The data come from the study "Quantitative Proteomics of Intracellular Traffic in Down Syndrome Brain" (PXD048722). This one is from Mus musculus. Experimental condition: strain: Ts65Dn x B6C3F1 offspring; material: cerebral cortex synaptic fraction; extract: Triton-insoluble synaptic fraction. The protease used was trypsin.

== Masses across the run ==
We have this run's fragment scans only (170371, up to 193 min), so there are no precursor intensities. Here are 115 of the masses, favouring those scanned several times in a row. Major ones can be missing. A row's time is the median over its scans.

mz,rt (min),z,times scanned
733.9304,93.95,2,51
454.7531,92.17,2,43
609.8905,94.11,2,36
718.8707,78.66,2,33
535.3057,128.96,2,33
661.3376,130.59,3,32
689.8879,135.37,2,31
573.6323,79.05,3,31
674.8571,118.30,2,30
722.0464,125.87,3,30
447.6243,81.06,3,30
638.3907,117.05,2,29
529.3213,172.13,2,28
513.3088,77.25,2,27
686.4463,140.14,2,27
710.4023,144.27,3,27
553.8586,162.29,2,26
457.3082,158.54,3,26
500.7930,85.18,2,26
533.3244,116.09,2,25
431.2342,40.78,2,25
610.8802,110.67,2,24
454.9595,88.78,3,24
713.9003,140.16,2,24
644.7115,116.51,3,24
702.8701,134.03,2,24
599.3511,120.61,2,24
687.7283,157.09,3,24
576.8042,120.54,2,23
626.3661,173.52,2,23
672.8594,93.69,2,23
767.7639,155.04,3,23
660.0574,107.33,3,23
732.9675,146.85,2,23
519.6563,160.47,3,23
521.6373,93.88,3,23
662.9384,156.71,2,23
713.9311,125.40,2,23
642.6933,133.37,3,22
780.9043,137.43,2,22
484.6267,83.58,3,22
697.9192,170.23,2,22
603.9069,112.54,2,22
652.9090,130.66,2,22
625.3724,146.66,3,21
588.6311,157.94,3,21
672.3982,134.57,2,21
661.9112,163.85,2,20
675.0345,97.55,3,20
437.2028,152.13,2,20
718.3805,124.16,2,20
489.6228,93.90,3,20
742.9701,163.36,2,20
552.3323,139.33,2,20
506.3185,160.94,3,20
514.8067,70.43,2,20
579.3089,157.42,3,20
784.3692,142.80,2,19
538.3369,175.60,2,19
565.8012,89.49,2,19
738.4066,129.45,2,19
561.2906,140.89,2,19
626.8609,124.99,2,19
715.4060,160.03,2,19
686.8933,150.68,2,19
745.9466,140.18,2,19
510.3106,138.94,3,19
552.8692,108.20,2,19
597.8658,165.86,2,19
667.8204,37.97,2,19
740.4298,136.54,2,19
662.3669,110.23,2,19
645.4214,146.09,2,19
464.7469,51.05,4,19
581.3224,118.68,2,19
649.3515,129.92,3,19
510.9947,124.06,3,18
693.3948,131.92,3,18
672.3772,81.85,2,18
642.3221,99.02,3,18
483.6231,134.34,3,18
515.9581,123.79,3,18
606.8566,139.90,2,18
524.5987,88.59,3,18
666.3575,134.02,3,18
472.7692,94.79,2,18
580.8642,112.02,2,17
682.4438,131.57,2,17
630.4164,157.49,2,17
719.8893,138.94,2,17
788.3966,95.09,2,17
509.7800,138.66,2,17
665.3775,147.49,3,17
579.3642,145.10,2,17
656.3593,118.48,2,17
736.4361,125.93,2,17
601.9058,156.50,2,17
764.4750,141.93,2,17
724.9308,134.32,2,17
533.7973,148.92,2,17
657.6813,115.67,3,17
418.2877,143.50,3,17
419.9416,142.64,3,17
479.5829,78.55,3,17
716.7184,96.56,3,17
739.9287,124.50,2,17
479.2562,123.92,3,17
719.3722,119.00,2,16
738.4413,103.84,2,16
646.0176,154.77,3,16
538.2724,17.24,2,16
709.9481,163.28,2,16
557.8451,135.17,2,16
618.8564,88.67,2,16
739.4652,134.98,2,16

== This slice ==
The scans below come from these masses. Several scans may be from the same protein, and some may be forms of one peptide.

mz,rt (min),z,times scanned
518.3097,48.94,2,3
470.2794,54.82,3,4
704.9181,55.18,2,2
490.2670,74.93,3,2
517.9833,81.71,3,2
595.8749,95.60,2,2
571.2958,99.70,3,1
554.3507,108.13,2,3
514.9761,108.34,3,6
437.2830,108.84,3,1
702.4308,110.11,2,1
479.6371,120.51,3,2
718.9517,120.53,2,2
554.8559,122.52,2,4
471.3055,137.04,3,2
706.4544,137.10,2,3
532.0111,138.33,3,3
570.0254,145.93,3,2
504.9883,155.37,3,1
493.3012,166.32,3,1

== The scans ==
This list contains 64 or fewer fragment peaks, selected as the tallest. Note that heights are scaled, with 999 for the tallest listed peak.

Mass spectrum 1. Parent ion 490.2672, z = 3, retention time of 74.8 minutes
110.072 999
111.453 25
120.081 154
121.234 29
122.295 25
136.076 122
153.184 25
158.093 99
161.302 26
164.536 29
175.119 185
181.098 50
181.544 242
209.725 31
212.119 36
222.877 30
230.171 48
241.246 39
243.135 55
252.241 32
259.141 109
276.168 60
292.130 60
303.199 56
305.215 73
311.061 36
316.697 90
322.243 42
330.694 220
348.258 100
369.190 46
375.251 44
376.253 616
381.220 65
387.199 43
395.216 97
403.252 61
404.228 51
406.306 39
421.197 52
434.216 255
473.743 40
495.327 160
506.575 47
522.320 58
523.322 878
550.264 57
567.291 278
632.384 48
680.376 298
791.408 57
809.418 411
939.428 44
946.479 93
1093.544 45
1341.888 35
Explained peaks: 175.119: y1, 276.168: y2, 404.228: y3, 567.291: y4, 680.376: y5, 809.418: y6, 946.479: y7, 473.743: y7++, 1093.544: y8, 376.253: b1, 523.322: b2, 330.694: b3++, 395.216: b4++, 158.093: y1-NH3, 259.141: y2-NH3, 387.199: y3-NH3, 550.264: y4-NH3, 791.408: y6-H2O, 348.258: a1, 495.327: a2, 632.384: a3, 243.135: internal-EI, 292.130: internal-YQ, 110.072: imm(H), 120.081: imm(F), 136.076: imm(Y), 305.215: tag ion
What it could be:
#1 (tmtpro)-AFHEIYQTR: 99%
From: Nesprin-1 (Syne1, Q6ZWR6)

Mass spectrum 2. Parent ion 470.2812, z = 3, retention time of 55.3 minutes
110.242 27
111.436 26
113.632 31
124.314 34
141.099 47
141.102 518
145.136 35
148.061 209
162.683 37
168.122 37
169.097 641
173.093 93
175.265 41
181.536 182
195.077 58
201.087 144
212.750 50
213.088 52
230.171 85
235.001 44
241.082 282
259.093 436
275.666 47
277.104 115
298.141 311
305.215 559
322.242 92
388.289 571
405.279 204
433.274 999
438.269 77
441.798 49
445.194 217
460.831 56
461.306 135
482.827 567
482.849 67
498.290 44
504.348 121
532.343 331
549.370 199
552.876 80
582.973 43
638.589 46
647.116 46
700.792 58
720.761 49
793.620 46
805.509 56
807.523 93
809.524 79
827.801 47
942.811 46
Explained peaks: 148.061: y1, 277.104: y2, 445.194: y4, 433.274: b1, 532.343: b2, 482.827: b3++, 259.093: y2-H2O, 405.279: a1, 504.348: a2, 298.141: internal-PAE, 305.215: tag ion
What it could be:
#1 (tmtpro)-QVK(tmtpro)PAEE: 95%
From: Dynactin subunit 3 (Dctn3, Q9Z0Y1)

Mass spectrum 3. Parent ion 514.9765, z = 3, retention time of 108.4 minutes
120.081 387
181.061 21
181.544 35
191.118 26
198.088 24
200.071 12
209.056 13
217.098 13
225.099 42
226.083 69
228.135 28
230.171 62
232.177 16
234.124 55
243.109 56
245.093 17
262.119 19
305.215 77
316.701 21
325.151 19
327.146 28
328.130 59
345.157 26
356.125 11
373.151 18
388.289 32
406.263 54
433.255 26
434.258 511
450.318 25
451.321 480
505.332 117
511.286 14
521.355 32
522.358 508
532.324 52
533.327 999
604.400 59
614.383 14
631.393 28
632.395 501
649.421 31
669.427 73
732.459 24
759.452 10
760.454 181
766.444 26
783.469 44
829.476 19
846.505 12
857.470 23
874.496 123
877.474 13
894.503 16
Explained peaks: 451.321: y1, 522.358: y2, 669.427: y3, 783.469: y4, 434.258: b1, 533.327: b2, 632.395: b3, 760.454: b4, 874.496: b5, 766.444: y4-NH3, 894.503: y5-NH3, 614.383: b3-H2O, 857.470: b5-NH3, 406.263: a1, 505.332: a2, 604.400: a3, 732.459: a4, 846.505: a5, 228.135: internal-VQ, 234.124: internal-NF-CO, 243.109: internal-QN, 262.119: internal-NF, 120.081: imm(F), 305.215: tag ion
What it could be:
#1 (tmtpro)-EVVQNFAK(tmtpro): 99%
From: Coactosin-like protein (Cotl1, Q9CQI6)

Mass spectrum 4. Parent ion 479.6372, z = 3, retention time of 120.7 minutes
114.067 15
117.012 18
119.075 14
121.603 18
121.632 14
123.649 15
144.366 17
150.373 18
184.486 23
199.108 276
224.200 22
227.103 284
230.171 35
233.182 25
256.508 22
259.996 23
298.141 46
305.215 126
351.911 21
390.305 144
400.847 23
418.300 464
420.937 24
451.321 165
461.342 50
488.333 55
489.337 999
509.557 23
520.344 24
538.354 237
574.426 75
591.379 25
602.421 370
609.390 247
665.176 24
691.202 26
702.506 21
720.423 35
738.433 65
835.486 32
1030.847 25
Explained peaks: 451.321: y1, 538.354: y2, 609.390: y3, 738.433: y4, 835.486: y5, 418.300: b1, 489.337: b2, 602.421: b3, 520.344: y2-H2O, 591.379: y3-H2O, 720.423: y4-H2O, 390.305: a1, 461.342: a2, 574.426: a3, 199.108: internal-PE-CO, 227.103: internal-PE, 298.141: internal-PEA, 305.215: tag ion
What it could be:
#1 (tmtpro)-IAIPEASK(tmtpro): 99%
From: Dynactin subunit 3 (Dctn3, Q9Z0Y1)

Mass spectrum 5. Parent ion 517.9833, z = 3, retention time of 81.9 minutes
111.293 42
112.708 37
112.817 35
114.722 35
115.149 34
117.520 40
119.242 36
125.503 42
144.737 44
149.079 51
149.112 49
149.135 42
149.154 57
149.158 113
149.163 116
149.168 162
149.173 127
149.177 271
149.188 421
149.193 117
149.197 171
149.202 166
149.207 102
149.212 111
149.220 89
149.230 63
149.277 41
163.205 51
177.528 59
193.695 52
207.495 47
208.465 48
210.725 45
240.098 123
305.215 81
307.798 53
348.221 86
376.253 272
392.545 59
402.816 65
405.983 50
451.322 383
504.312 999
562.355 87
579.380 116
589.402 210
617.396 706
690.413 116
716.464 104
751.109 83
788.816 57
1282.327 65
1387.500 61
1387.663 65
Explained peaks: 451.322: y1, 579.380: y2, 376.253: b1, 504.312: b2, 617.396: b3, 716.464: b4, 562.355: y2-NH3, 690.413: y3-NH3, 589.402: a3, 305.215: tag ion
What it could be:
#1 (tmtpro)-AQLVEQQK(tmtpro): 99%
From: SLIT-ROBO Rho GTPase-activating protein 1 (Srgap1, Q91Z69)

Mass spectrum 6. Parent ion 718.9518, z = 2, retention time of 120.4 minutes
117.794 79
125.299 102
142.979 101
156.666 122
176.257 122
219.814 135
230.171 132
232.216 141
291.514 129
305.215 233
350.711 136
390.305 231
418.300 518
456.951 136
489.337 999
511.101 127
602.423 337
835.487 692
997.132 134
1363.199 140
The same neutral mass as scan 4, at another charge and at about the same time. Recurring here: scan 4's b1, b2, b3 and y5.
Explained peaks: 835.487: y5, 418.300: b1, 489.337: b2, 602.423: b3, 390.305: a1, 305.215: tag ion
What it could be:
#1 (tmtpro)-IAIPEASK(tmtpro): 90%
From: Dynactin subunit 3 (Dctn3, Q9Z0Y1)

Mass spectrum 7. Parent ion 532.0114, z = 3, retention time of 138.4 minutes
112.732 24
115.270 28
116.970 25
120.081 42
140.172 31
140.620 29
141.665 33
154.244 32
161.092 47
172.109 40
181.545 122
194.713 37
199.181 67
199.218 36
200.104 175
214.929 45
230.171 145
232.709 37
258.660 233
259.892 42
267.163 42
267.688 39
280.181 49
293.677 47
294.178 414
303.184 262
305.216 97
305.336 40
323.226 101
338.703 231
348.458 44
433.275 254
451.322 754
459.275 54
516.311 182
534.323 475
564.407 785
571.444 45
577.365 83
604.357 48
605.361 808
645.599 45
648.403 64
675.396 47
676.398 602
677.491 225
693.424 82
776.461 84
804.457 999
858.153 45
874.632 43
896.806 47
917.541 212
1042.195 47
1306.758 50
Explained peaks: 451.322: y1, 564.407: y2, 677.491: y3, 433.275: b1, 534.323: b2, 605.361: b3, 676.398: b4, 804.457: b5, 917.541: b6, 516.311: b2-H2O, 577.365: a3, 648.403: a4, 776.461: a5, 172.109: internal-AQ-CO, 200.104: internal-AQ, 305.216: tag ion
What it could be:
#1 (tmtpro)-QTAAQLILK(tmtpro): 99%
From: Core histone macro-H2A.1 (Macroh2a1, Q9QZQ8)

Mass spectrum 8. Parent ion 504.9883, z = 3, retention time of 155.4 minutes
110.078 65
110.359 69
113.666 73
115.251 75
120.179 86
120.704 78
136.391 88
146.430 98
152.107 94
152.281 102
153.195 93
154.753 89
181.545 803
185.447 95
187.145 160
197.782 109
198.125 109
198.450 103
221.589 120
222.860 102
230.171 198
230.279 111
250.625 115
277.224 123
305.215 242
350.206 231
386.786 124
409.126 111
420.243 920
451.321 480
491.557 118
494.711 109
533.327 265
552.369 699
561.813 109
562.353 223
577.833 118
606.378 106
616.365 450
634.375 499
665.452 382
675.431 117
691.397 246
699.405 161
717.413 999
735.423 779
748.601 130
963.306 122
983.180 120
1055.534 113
Explained peaks: 451.321: y1, 552.369: y2, 665.452: y3, 420.243: b1, 533.327: b2, 634.375: b3, 735.423: b4, 616.365: b3-H2O, 717.413: b4-H2O, 606.378: a3, 305.215: tag ion
What it could be:
#1 (tmtpro)-DLTTILTK(tmtpro): 99%
From: Nesprin-1 (Syne1, Q6ZWR6)

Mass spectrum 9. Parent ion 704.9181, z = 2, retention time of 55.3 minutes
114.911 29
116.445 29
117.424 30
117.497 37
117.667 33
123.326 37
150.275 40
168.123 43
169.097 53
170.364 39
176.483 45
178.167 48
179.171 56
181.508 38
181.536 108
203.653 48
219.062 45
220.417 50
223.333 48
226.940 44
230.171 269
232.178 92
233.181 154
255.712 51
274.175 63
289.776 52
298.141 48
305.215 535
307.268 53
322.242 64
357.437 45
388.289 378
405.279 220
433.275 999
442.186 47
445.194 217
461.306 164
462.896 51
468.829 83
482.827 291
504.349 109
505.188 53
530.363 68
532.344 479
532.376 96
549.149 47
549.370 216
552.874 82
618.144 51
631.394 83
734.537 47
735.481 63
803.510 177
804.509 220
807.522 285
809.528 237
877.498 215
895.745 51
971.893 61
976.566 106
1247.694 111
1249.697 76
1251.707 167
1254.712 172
Same neutral mass as scan 2, in a different charge state and at about the same time. Recurring here: that scan's b1, b2 and y4.
Explained peaks: 445.194: y4, 877.498: y5, 976.566: y6, 433.275: b1, 532.344: b2, 631.394: b6++, 405.279: a1, 504.349: a2, 298.141: internal-PAE, 305.215: tag ion
What it could be:
#1 (tmtpro)-QVK(tmtpro)PAEE: 95%
From: Dynactin subunit 3 (Dctn3, Q9Z0Y1)

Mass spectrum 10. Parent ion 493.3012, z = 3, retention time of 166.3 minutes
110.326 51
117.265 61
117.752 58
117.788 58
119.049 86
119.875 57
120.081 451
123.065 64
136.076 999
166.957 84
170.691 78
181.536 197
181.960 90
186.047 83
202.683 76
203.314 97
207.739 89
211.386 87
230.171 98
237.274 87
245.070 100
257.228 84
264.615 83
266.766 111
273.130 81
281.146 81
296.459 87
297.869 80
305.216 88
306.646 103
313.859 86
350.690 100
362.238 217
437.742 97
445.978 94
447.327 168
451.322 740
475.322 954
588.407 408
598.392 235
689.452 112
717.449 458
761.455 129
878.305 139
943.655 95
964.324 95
Explained peaks: 451.322: y1, 598.392: y2, 761.455: y3, 362.238: b1, 475.322: b2, 588.407: b3, 717.449: b4, 447.327: a2, 689.452: a4, 120.081: imm(F), 136.076: imm(Y), 305.216: tag ion
What it could be:
#1 (tmtpro)-GLLEYFK(tmtpro): 99%
From: Atlastin-1 (Atl1, Q8BH66) (or a close relative)

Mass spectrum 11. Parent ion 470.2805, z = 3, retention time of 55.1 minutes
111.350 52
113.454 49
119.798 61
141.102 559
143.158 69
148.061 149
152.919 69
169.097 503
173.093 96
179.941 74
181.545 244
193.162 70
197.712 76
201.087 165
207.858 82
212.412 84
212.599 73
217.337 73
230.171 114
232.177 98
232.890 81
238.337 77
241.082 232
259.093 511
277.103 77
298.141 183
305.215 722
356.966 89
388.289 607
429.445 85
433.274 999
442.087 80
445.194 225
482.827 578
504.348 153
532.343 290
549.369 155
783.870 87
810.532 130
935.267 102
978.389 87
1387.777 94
The same neutral mass as scan 9, at another charge and at about the same time. The peaks in common include scan 9's b1, b2 and y4.
Explained peaks: 148.061: y1, 277.103: y2, 445.194: y4, 433.274: b1, 532.343: b2, 482.827: b3++, 259.093: y2-H2O, 504.348: a2, 298.141: internal-PAE, 305.215: tag ion
What it could be:
#1 (tmtpro)-QVK(tmtpro)PAEE: 98%
From: Dynactin subunit 3 (Dctn3, Q9Z0Y1)

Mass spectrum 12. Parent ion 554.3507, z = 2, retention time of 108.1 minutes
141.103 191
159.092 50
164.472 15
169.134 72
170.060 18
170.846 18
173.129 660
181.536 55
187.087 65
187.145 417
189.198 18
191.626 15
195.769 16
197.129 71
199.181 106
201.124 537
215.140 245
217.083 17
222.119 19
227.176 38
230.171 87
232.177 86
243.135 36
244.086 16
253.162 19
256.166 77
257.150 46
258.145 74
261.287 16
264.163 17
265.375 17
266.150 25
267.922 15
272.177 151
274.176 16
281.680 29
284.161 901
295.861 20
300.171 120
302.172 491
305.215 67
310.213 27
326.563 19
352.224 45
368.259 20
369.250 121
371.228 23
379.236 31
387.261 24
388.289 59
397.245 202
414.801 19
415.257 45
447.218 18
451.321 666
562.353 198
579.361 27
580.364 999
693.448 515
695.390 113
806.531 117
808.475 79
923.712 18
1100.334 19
Explained peaks: 451.321: y1, 580.364: y2, 693.448: y3, 806.531: y4, 201.124: b2, 302.172: b3, 415.257: b4, 562.353: y2-H2O, 284.161: b3-H2O, 397.245: b4-H2O, 173.129: a2, 274.176: a3, 387.261: a4, 187.145: internal-LT-CO, 197.129: internal-LT-H2O, 199.181: internal-LI-CO, 215.140: internal-LT, 227.176: internal-LI, 243.135: internal-IE, 305.215: tag ion
What it could be:
#1 SLTLIEK(tmtpro): 95%
From: Nesprin-1 (Syne1, Q6ZWR6) (or a close relative)

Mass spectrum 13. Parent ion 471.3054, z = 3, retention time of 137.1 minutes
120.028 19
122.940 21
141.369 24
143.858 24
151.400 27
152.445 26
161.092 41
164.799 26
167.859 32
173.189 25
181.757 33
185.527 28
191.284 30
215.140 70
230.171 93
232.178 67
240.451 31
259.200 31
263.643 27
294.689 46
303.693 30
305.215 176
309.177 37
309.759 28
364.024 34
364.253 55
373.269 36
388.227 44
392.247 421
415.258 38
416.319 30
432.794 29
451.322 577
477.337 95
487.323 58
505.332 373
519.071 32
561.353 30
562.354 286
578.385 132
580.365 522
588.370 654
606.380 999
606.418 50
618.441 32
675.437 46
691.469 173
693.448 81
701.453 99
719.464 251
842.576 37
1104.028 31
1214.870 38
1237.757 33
Compared with scan 12, this peptide measures about 304.21 Da heavier. Recurring here: that scan's y1, y2 and y3. Moved by the same mass: that scan's b2 to 505.332, b3 to 606.380, b4 to 719.464.
Explained peaks: 451.322: y1, 580.365: y2, 693.448: y3, 392.247: b1, 505.332: b2, 606.380: b3, 719.464: b4, 562.354: y2-H2O, 675.437: y3-H2O, 487.323: b2-H2O, 588.370: b3-H2O, 701.453: b4-H2O, 364.253: a1, 477.337: a2, 578.385: a3, 691.469: a4, 215.140: internal-LT, 305.215: tag ion
What it could be:
#1 (tmtpro)-SLTLIEK(tmtpro): 95%
From: Nesprin-1 (Syne1, Q6ZWR6) (or a close relative)

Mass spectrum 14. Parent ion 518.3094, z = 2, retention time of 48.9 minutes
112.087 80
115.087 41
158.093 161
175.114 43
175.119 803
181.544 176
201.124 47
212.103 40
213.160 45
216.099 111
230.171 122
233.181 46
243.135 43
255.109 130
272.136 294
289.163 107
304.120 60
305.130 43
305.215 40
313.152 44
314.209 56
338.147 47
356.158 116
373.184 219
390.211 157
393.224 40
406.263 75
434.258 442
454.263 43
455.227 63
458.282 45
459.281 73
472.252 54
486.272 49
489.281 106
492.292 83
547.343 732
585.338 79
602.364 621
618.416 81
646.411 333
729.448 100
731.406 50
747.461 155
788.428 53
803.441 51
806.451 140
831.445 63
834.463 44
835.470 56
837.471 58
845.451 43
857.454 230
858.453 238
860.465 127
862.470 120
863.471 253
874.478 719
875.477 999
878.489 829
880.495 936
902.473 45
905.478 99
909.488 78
Explained peaks: none made
What it could be: unassigned

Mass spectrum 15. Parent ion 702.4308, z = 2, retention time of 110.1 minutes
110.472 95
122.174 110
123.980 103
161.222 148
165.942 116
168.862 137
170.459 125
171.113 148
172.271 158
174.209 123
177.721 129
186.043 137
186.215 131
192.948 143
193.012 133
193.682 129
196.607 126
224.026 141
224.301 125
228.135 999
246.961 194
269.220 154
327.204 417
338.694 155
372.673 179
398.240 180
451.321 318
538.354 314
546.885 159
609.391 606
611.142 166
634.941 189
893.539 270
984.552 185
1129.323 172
Explained peaks: 451.321: y1, 538.354: y2, 609.391: y3, 893.539: y6, 228.135: b2, 327.204: b3, 398.240: b4, 171.113: internal-VA
What it could be:
#1 VQVALGNIASK(tmtpro): 99%
From: Dynactin subunit 3 (Dctn3, Q9Z0Y1)

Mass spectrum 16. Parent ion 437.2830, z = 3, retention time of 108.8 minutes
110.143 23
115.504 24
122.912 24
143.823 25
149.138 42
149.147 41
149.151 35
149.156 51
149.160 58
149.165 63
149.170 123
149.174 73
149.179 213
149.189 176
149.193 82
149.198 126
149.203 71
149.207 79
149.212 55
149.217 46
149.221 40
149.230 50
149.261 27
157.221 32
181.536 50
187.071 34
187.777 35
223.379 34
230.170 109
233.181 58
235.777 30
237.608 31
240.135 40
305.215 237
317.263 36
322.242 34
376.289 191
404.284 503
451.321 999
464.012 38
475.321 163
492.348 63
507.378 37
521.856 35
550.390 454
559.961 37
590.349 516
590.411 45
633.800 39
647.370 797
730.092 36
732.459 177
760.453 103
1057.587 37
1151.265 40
Explained peaks: 451.321: y1, 550.390: y2, 404.284: b1, 475.321: b2, 590.349: b3, 647.370: b4, 760.453: b5, 376.289: a1, 732.459: a5, 187.071: internal-AD, 305.215: tag ion
What it could be:
#1 (tmtpro)-VADGLVK(tmtpro): 98%
From: Dynactin subunit 3 (Dctn3, Q9Z0Y1)

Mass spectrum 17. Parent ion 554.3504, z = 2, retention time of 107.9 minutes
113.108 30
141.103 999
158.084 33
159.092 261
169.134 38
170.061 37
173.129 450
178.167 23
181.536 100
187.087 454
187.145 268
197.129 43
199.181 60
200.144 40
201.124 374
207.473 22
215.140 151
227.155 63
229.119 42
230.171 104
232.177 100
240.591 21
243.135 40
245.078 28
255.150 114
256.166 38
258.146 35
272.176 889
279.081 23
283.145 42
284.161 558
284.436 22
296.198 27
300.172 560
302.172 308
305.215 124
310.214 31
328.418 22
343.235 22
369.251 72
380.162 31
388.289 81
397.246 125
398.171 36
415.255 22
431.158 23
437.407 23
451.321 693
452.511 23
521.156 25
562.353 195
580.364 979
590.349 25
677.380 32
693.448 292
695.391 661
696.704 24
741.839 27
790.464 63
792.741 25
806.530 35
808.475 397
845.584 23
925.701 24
Same precursor as scan 12 and at about the same time. Shared peaks include scan 12's b2, b3, b4, y1, y2, y3 and y4.
Explained peaks: 451.321: y1, 580.364: y2, 693.448: y3, 806.530: y4, 201.124: b2, 302.172: b3, 415.255: b4, 562.353: y2-H2O, 284.161: b3-H2O, 397.246: b4-H2O, 173.129: a2, 305.215: tag ion
What it could be:
#1 SLTLIEK(tmtpro): 95%
From: Nesprin-1 (Syne1, Q6ZWR6) (or a close relative)

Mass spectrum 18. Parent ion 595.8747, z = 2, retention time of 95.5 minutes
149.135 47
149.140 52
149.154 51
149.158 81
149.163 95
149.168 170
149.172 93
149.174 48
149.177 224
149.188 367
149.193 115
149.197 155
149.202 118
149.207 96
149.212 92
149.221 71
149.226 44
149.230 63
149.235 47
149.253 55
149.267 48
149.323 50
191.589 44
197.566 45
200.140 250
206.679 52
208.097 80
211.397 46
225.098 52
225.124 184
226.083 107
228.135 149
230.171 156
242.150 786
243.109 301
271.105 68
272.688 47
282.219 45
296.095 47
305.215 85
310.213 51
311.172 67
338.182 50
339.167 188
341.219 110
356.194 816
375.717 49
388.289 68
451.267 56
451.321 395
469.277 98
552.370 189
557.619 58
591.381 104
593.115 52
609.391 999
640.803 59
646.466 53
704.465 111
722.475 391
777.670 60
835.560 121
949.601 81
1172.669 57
Explained peaks: 451.321: y1, 552.370: y2, 609.391: y3, 722.475: y4, 835.560: y5, 949.601: y6, 242.150: b2, 356.194: b3, 469.277: b4, 591.381: y3-H2O, 704.465: y4-H2O, 225.124: b2-NH3, 338.182: b3-H2O, 339.167: b3-NH3, 451.267: b4-H2O, 200.140: internal-NL-CO, 228.135: internal-NL, 243.109: internal-QN, 341.219: internal-NLL, 305.215: tag ion
What it could be:
#1 IQNLLGTK(tmtpro): 99%
From: Nesprin-1 (Syne1, Q6ZWR6)

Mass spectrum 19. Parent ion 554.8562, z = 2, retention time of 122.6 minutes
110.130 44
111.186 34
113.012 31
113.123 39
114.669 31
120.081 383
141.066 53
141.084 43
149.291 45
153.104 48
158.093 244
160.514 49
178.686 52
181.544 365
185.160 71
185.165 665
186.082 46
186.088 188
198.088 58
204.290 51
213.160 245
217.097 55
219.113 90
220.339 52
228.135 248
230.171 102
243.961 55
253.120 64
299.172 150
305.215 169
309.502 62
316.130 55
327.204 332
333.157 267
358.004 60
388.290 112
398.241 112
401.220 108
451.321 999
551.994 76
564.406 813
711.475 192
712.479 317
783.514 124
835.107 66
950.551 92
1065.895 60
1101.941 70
Explained peaks: 451.321: y1, 564.406: y2, 711.475: y3, 213.160: b2, 327.204: b3, 398.241: b4, 185.165: a2, 158.093: internal-NA-CO, 186.088: internal-NA, 219.113: internal-AF, 228.135: internal-LN, 299.172: internal-LNA, 333.157: internal-NAF, 120.081: imm(F), 305.215: tag ion
What it could be:
#1 VLNAFLK(tmtpro): 95%
From: Nesprin-1 (Syne1, Q6ZWR6)

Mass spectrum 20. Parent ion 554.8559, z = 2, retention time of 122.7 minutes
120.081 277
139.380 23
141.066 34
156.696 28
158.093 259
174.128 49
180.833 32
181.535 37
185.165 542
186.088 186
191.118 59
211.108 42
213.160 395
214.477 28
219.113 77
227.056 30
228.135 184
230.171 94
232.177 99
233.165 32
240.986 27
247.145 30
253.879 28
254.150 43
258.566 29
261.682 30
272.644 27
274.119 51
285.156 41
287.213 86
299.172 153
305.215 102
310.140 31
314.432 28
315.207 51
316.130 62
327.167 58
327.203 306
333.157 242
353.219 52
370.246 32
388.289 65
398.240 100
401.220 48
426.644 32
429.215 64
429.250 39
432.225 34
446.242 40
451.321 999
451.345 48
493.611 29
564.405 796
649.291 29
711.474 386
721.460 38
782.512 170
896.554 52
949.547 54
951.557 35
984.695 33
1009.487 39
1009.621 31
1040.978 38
Same precursor as scan 19 and at about the same time. Recurring here: that scan's b2, b3, b4, y1, y2 and y3.
Explained peaks: 451.321: y1, 564.405: y2, 711.474: y3, 782.512: y4, 896.554: y5, 213.160: b2, 327.203: b3, 398.240: b4, 185.165: a2, 370.246: a4, 158.093: internal-NA-CO, 186.088: internal-NA, 191.118: internal-AF-CO, 219.113: internal-AF, 228.135: internal-LN, 299.172: internal-LNA, 333.157: internal-NAF, 446.242: internal-LNAF, 120.081: imm(F), 305.215: tag ion
What it could be:
#1 VLNAFLK(tmtpro): 99%
From: Nesprin-1 (Syne1, Q6ZWR6)

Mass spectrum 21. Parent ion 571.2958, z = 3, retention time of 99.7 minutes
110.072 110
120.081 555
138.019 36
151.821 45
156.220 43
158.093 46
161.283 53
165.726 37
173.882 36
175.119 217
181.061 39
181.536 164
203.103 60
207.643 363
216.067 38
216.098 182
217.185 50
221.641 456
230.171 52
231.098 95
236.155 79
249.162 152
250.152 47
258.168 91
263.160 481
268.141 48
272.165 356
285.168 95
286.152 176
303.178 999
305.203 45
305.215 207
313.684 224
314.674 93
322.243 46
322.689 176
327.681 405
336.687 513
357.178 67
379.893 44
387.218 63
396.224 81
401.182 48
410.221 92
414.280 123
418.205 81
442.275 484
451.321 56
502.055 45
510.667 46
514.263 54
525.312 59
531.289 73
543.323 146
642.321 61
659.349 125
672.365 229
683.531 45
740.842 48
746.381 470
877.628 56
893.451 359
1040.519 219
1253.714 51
Explained peaks: 175.119: y1, 303.178: y2, 418.205: y3, 531.289: y4, 659.349: y5, 746.381: y6, 893.451: y7, 1040.519: y8, 442.275: b1, 221.641: b1++, 543.323: b2, 272.165: b2++, 672.365: b3, 336.687: b3++, 410.221: b4++, 158.093: y1-NH3, 285.168: y2-H2O, 286.152: y2-NH3, 401.182: y3-NH3, 514.263: y4-NH3, 642.321: y5-NH3, 525.312: b2-H2O, 263.160: b2-H2O++, 327.681: b3-H2O++, 414.280: a1, 203.103: internal-TE-CO, 216.098: internal-SQ, 231.098: internal-TE, 357.178: internal-QLD, 110.072: imm(H), 120.081: imm(F), 305.215: tag ion
What it could be:
#1 (tmtpro)-HTEFFSQLDQR: 99%
From: Nesprin-1 (Syne1, Q6ZWR6)

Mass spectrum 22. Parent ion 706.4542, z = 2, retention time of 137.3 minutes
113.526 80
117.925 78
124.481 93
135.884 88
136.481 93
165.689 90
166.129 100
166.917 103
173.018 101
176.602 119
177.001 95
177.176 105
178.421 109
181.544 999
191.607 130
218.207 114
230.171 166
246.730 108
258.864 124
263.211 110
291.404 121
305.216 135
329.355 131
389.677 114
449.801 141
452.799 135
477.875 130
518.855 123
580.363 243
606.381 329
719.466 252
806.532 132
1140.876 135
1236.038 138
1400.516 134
Same neutral mass as scan 13, in a different charge state and at about the same time. The peaks in common include that scan's b3, b4 and y2.
Explained peaks: 580.363: y2, 806.532: y4, 606.381: b3, 719.466: b4, 305.216: tag ion
What it could be:
#1 (tmtpro)-SLTLIEK(tmtpro): 90%
From: Nesprin-1 (Syne1, Q6ZWR6) (or a close relative)

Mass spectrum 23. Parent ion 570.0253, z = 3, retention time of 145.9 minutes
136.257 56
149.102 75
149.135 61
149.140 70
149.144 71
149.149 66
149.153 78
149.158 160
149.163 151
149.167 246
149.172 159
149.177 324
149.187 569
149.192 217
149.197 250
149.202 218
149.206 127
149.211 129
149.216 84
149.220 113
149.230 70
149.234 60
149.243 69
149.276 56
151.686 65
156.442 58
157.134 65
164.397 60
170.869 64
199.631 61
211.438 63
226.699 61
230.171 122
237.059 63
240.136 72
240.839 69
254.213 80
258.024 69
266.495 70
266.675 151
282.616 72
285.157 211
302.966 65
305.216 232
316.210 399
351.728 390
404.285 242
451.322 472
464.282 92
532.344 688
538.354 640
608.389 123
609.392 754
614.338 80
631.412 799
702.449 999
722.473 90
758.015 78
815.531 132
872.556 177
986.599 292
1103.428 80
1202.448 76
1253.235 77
Against scan 15, this peptide measures about 304.21 Da heavier. Recurring here: scan 15's y1, y2 and y3. Moved by the same mass: scan 15's b2 to 532.344, b3 to 631.412, b4 to 702.449.
Explained peaks: 451.322: y1, 538.354: y2, 609.392: y3, 722.473: y4, 404.285: b1, 532.344: b2, 631.412: b3, 702.449: b4, 815.531: b5, 872.556: b6, 986.599: b7, 285.157: internal-LGN, 305.216: tag ion
What it could be:
#1 (tmtpro)-VQVALGNIASK(tmtpro): 99%
From: Dynactin subunit 3 (Dctn3, Q9Z0Y1)

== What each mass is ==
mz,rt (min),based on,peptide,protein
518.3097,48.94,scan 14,unknown,-
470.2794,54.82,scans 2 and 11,(tmtpro)-QVK(tmtpro)PAEE,Dctn3
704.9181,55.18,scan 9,(tmtpro)-QVK(tmtpro)PAEE,Dctn3
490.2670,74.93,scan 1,(tmtpro)-AFHEIYQTR,Syne1
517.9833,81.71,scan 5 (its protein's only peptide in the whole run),(tmtpro)-AQLVEQQK(tmtpro),Srgap1 (rests on one peptide)
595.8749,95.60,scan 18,IQNLLGTK(tmtpro),Syne1
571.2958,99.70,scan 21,(tmtpro)-HTEFFSQLDQR,Syne1
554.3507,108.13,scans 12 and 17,SLTLIEK(tmtpro),Syne1 (or a close relative)
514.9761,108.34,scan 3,(tmtpro)-EVVQNFAK(tmtpro),Cotl1
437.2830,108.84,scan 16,(tmtpro)-VADGLVK(tmtpro),Dctn3
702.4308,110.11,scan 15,VQVALGNIASK(tmtpro),Dctn3
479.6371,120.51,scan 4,(tmtpro)-IAIPEASK(tmtpro),Dctn3
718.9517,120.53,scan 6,(tmtpro)-IAIPEASK(tmtpro),Dctn3
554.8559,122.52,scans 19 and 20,VLNAFLK(tmtpro),Syne1
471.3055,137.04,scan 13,(tmtpro)-SLTLIEK(tmtpro),Syne1 (or a close relative)
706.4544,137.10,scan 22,(tmtpro)-SLTLIEK(tmtpro),Syne1 (or a close relative)
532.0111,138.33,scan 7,(tmtpro)-QTAAQLILK(tmtpro),Macroh2a1
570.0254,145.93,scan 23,(tmtpro)-VQVALGNIASK(tmtpro),Dctn3
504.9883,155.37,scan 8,(tmtpro)-DLTTILTK(tmtpro),Syne1
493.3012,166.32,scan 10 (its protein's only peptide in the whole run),(tmtpro)-GLLEYFK(tmtpro),Atl1 (or a close relative) (rests on one peptide)

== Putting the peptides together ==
- Scans 1, 8, 12, 13, 17, 18, 19, 20, 21 and 22: 6 peptides of Nesprin-1 (Syne1, Q6ZWR6). These scans cover residues 462-470, 868-874, 963-980, 1960-1967 and 5438-5445 of its 8799 residues. 1 of the peptides could also come from a close relative.
- Scans 2, 4, 6, 9, 11, 15, 16 and 23: 4 peptides of Dynactin subunit 3 (Dctn3, Q9Z0Y1). These scans cover residues 33-50, 76-83 and 180-186 of its 186 residues.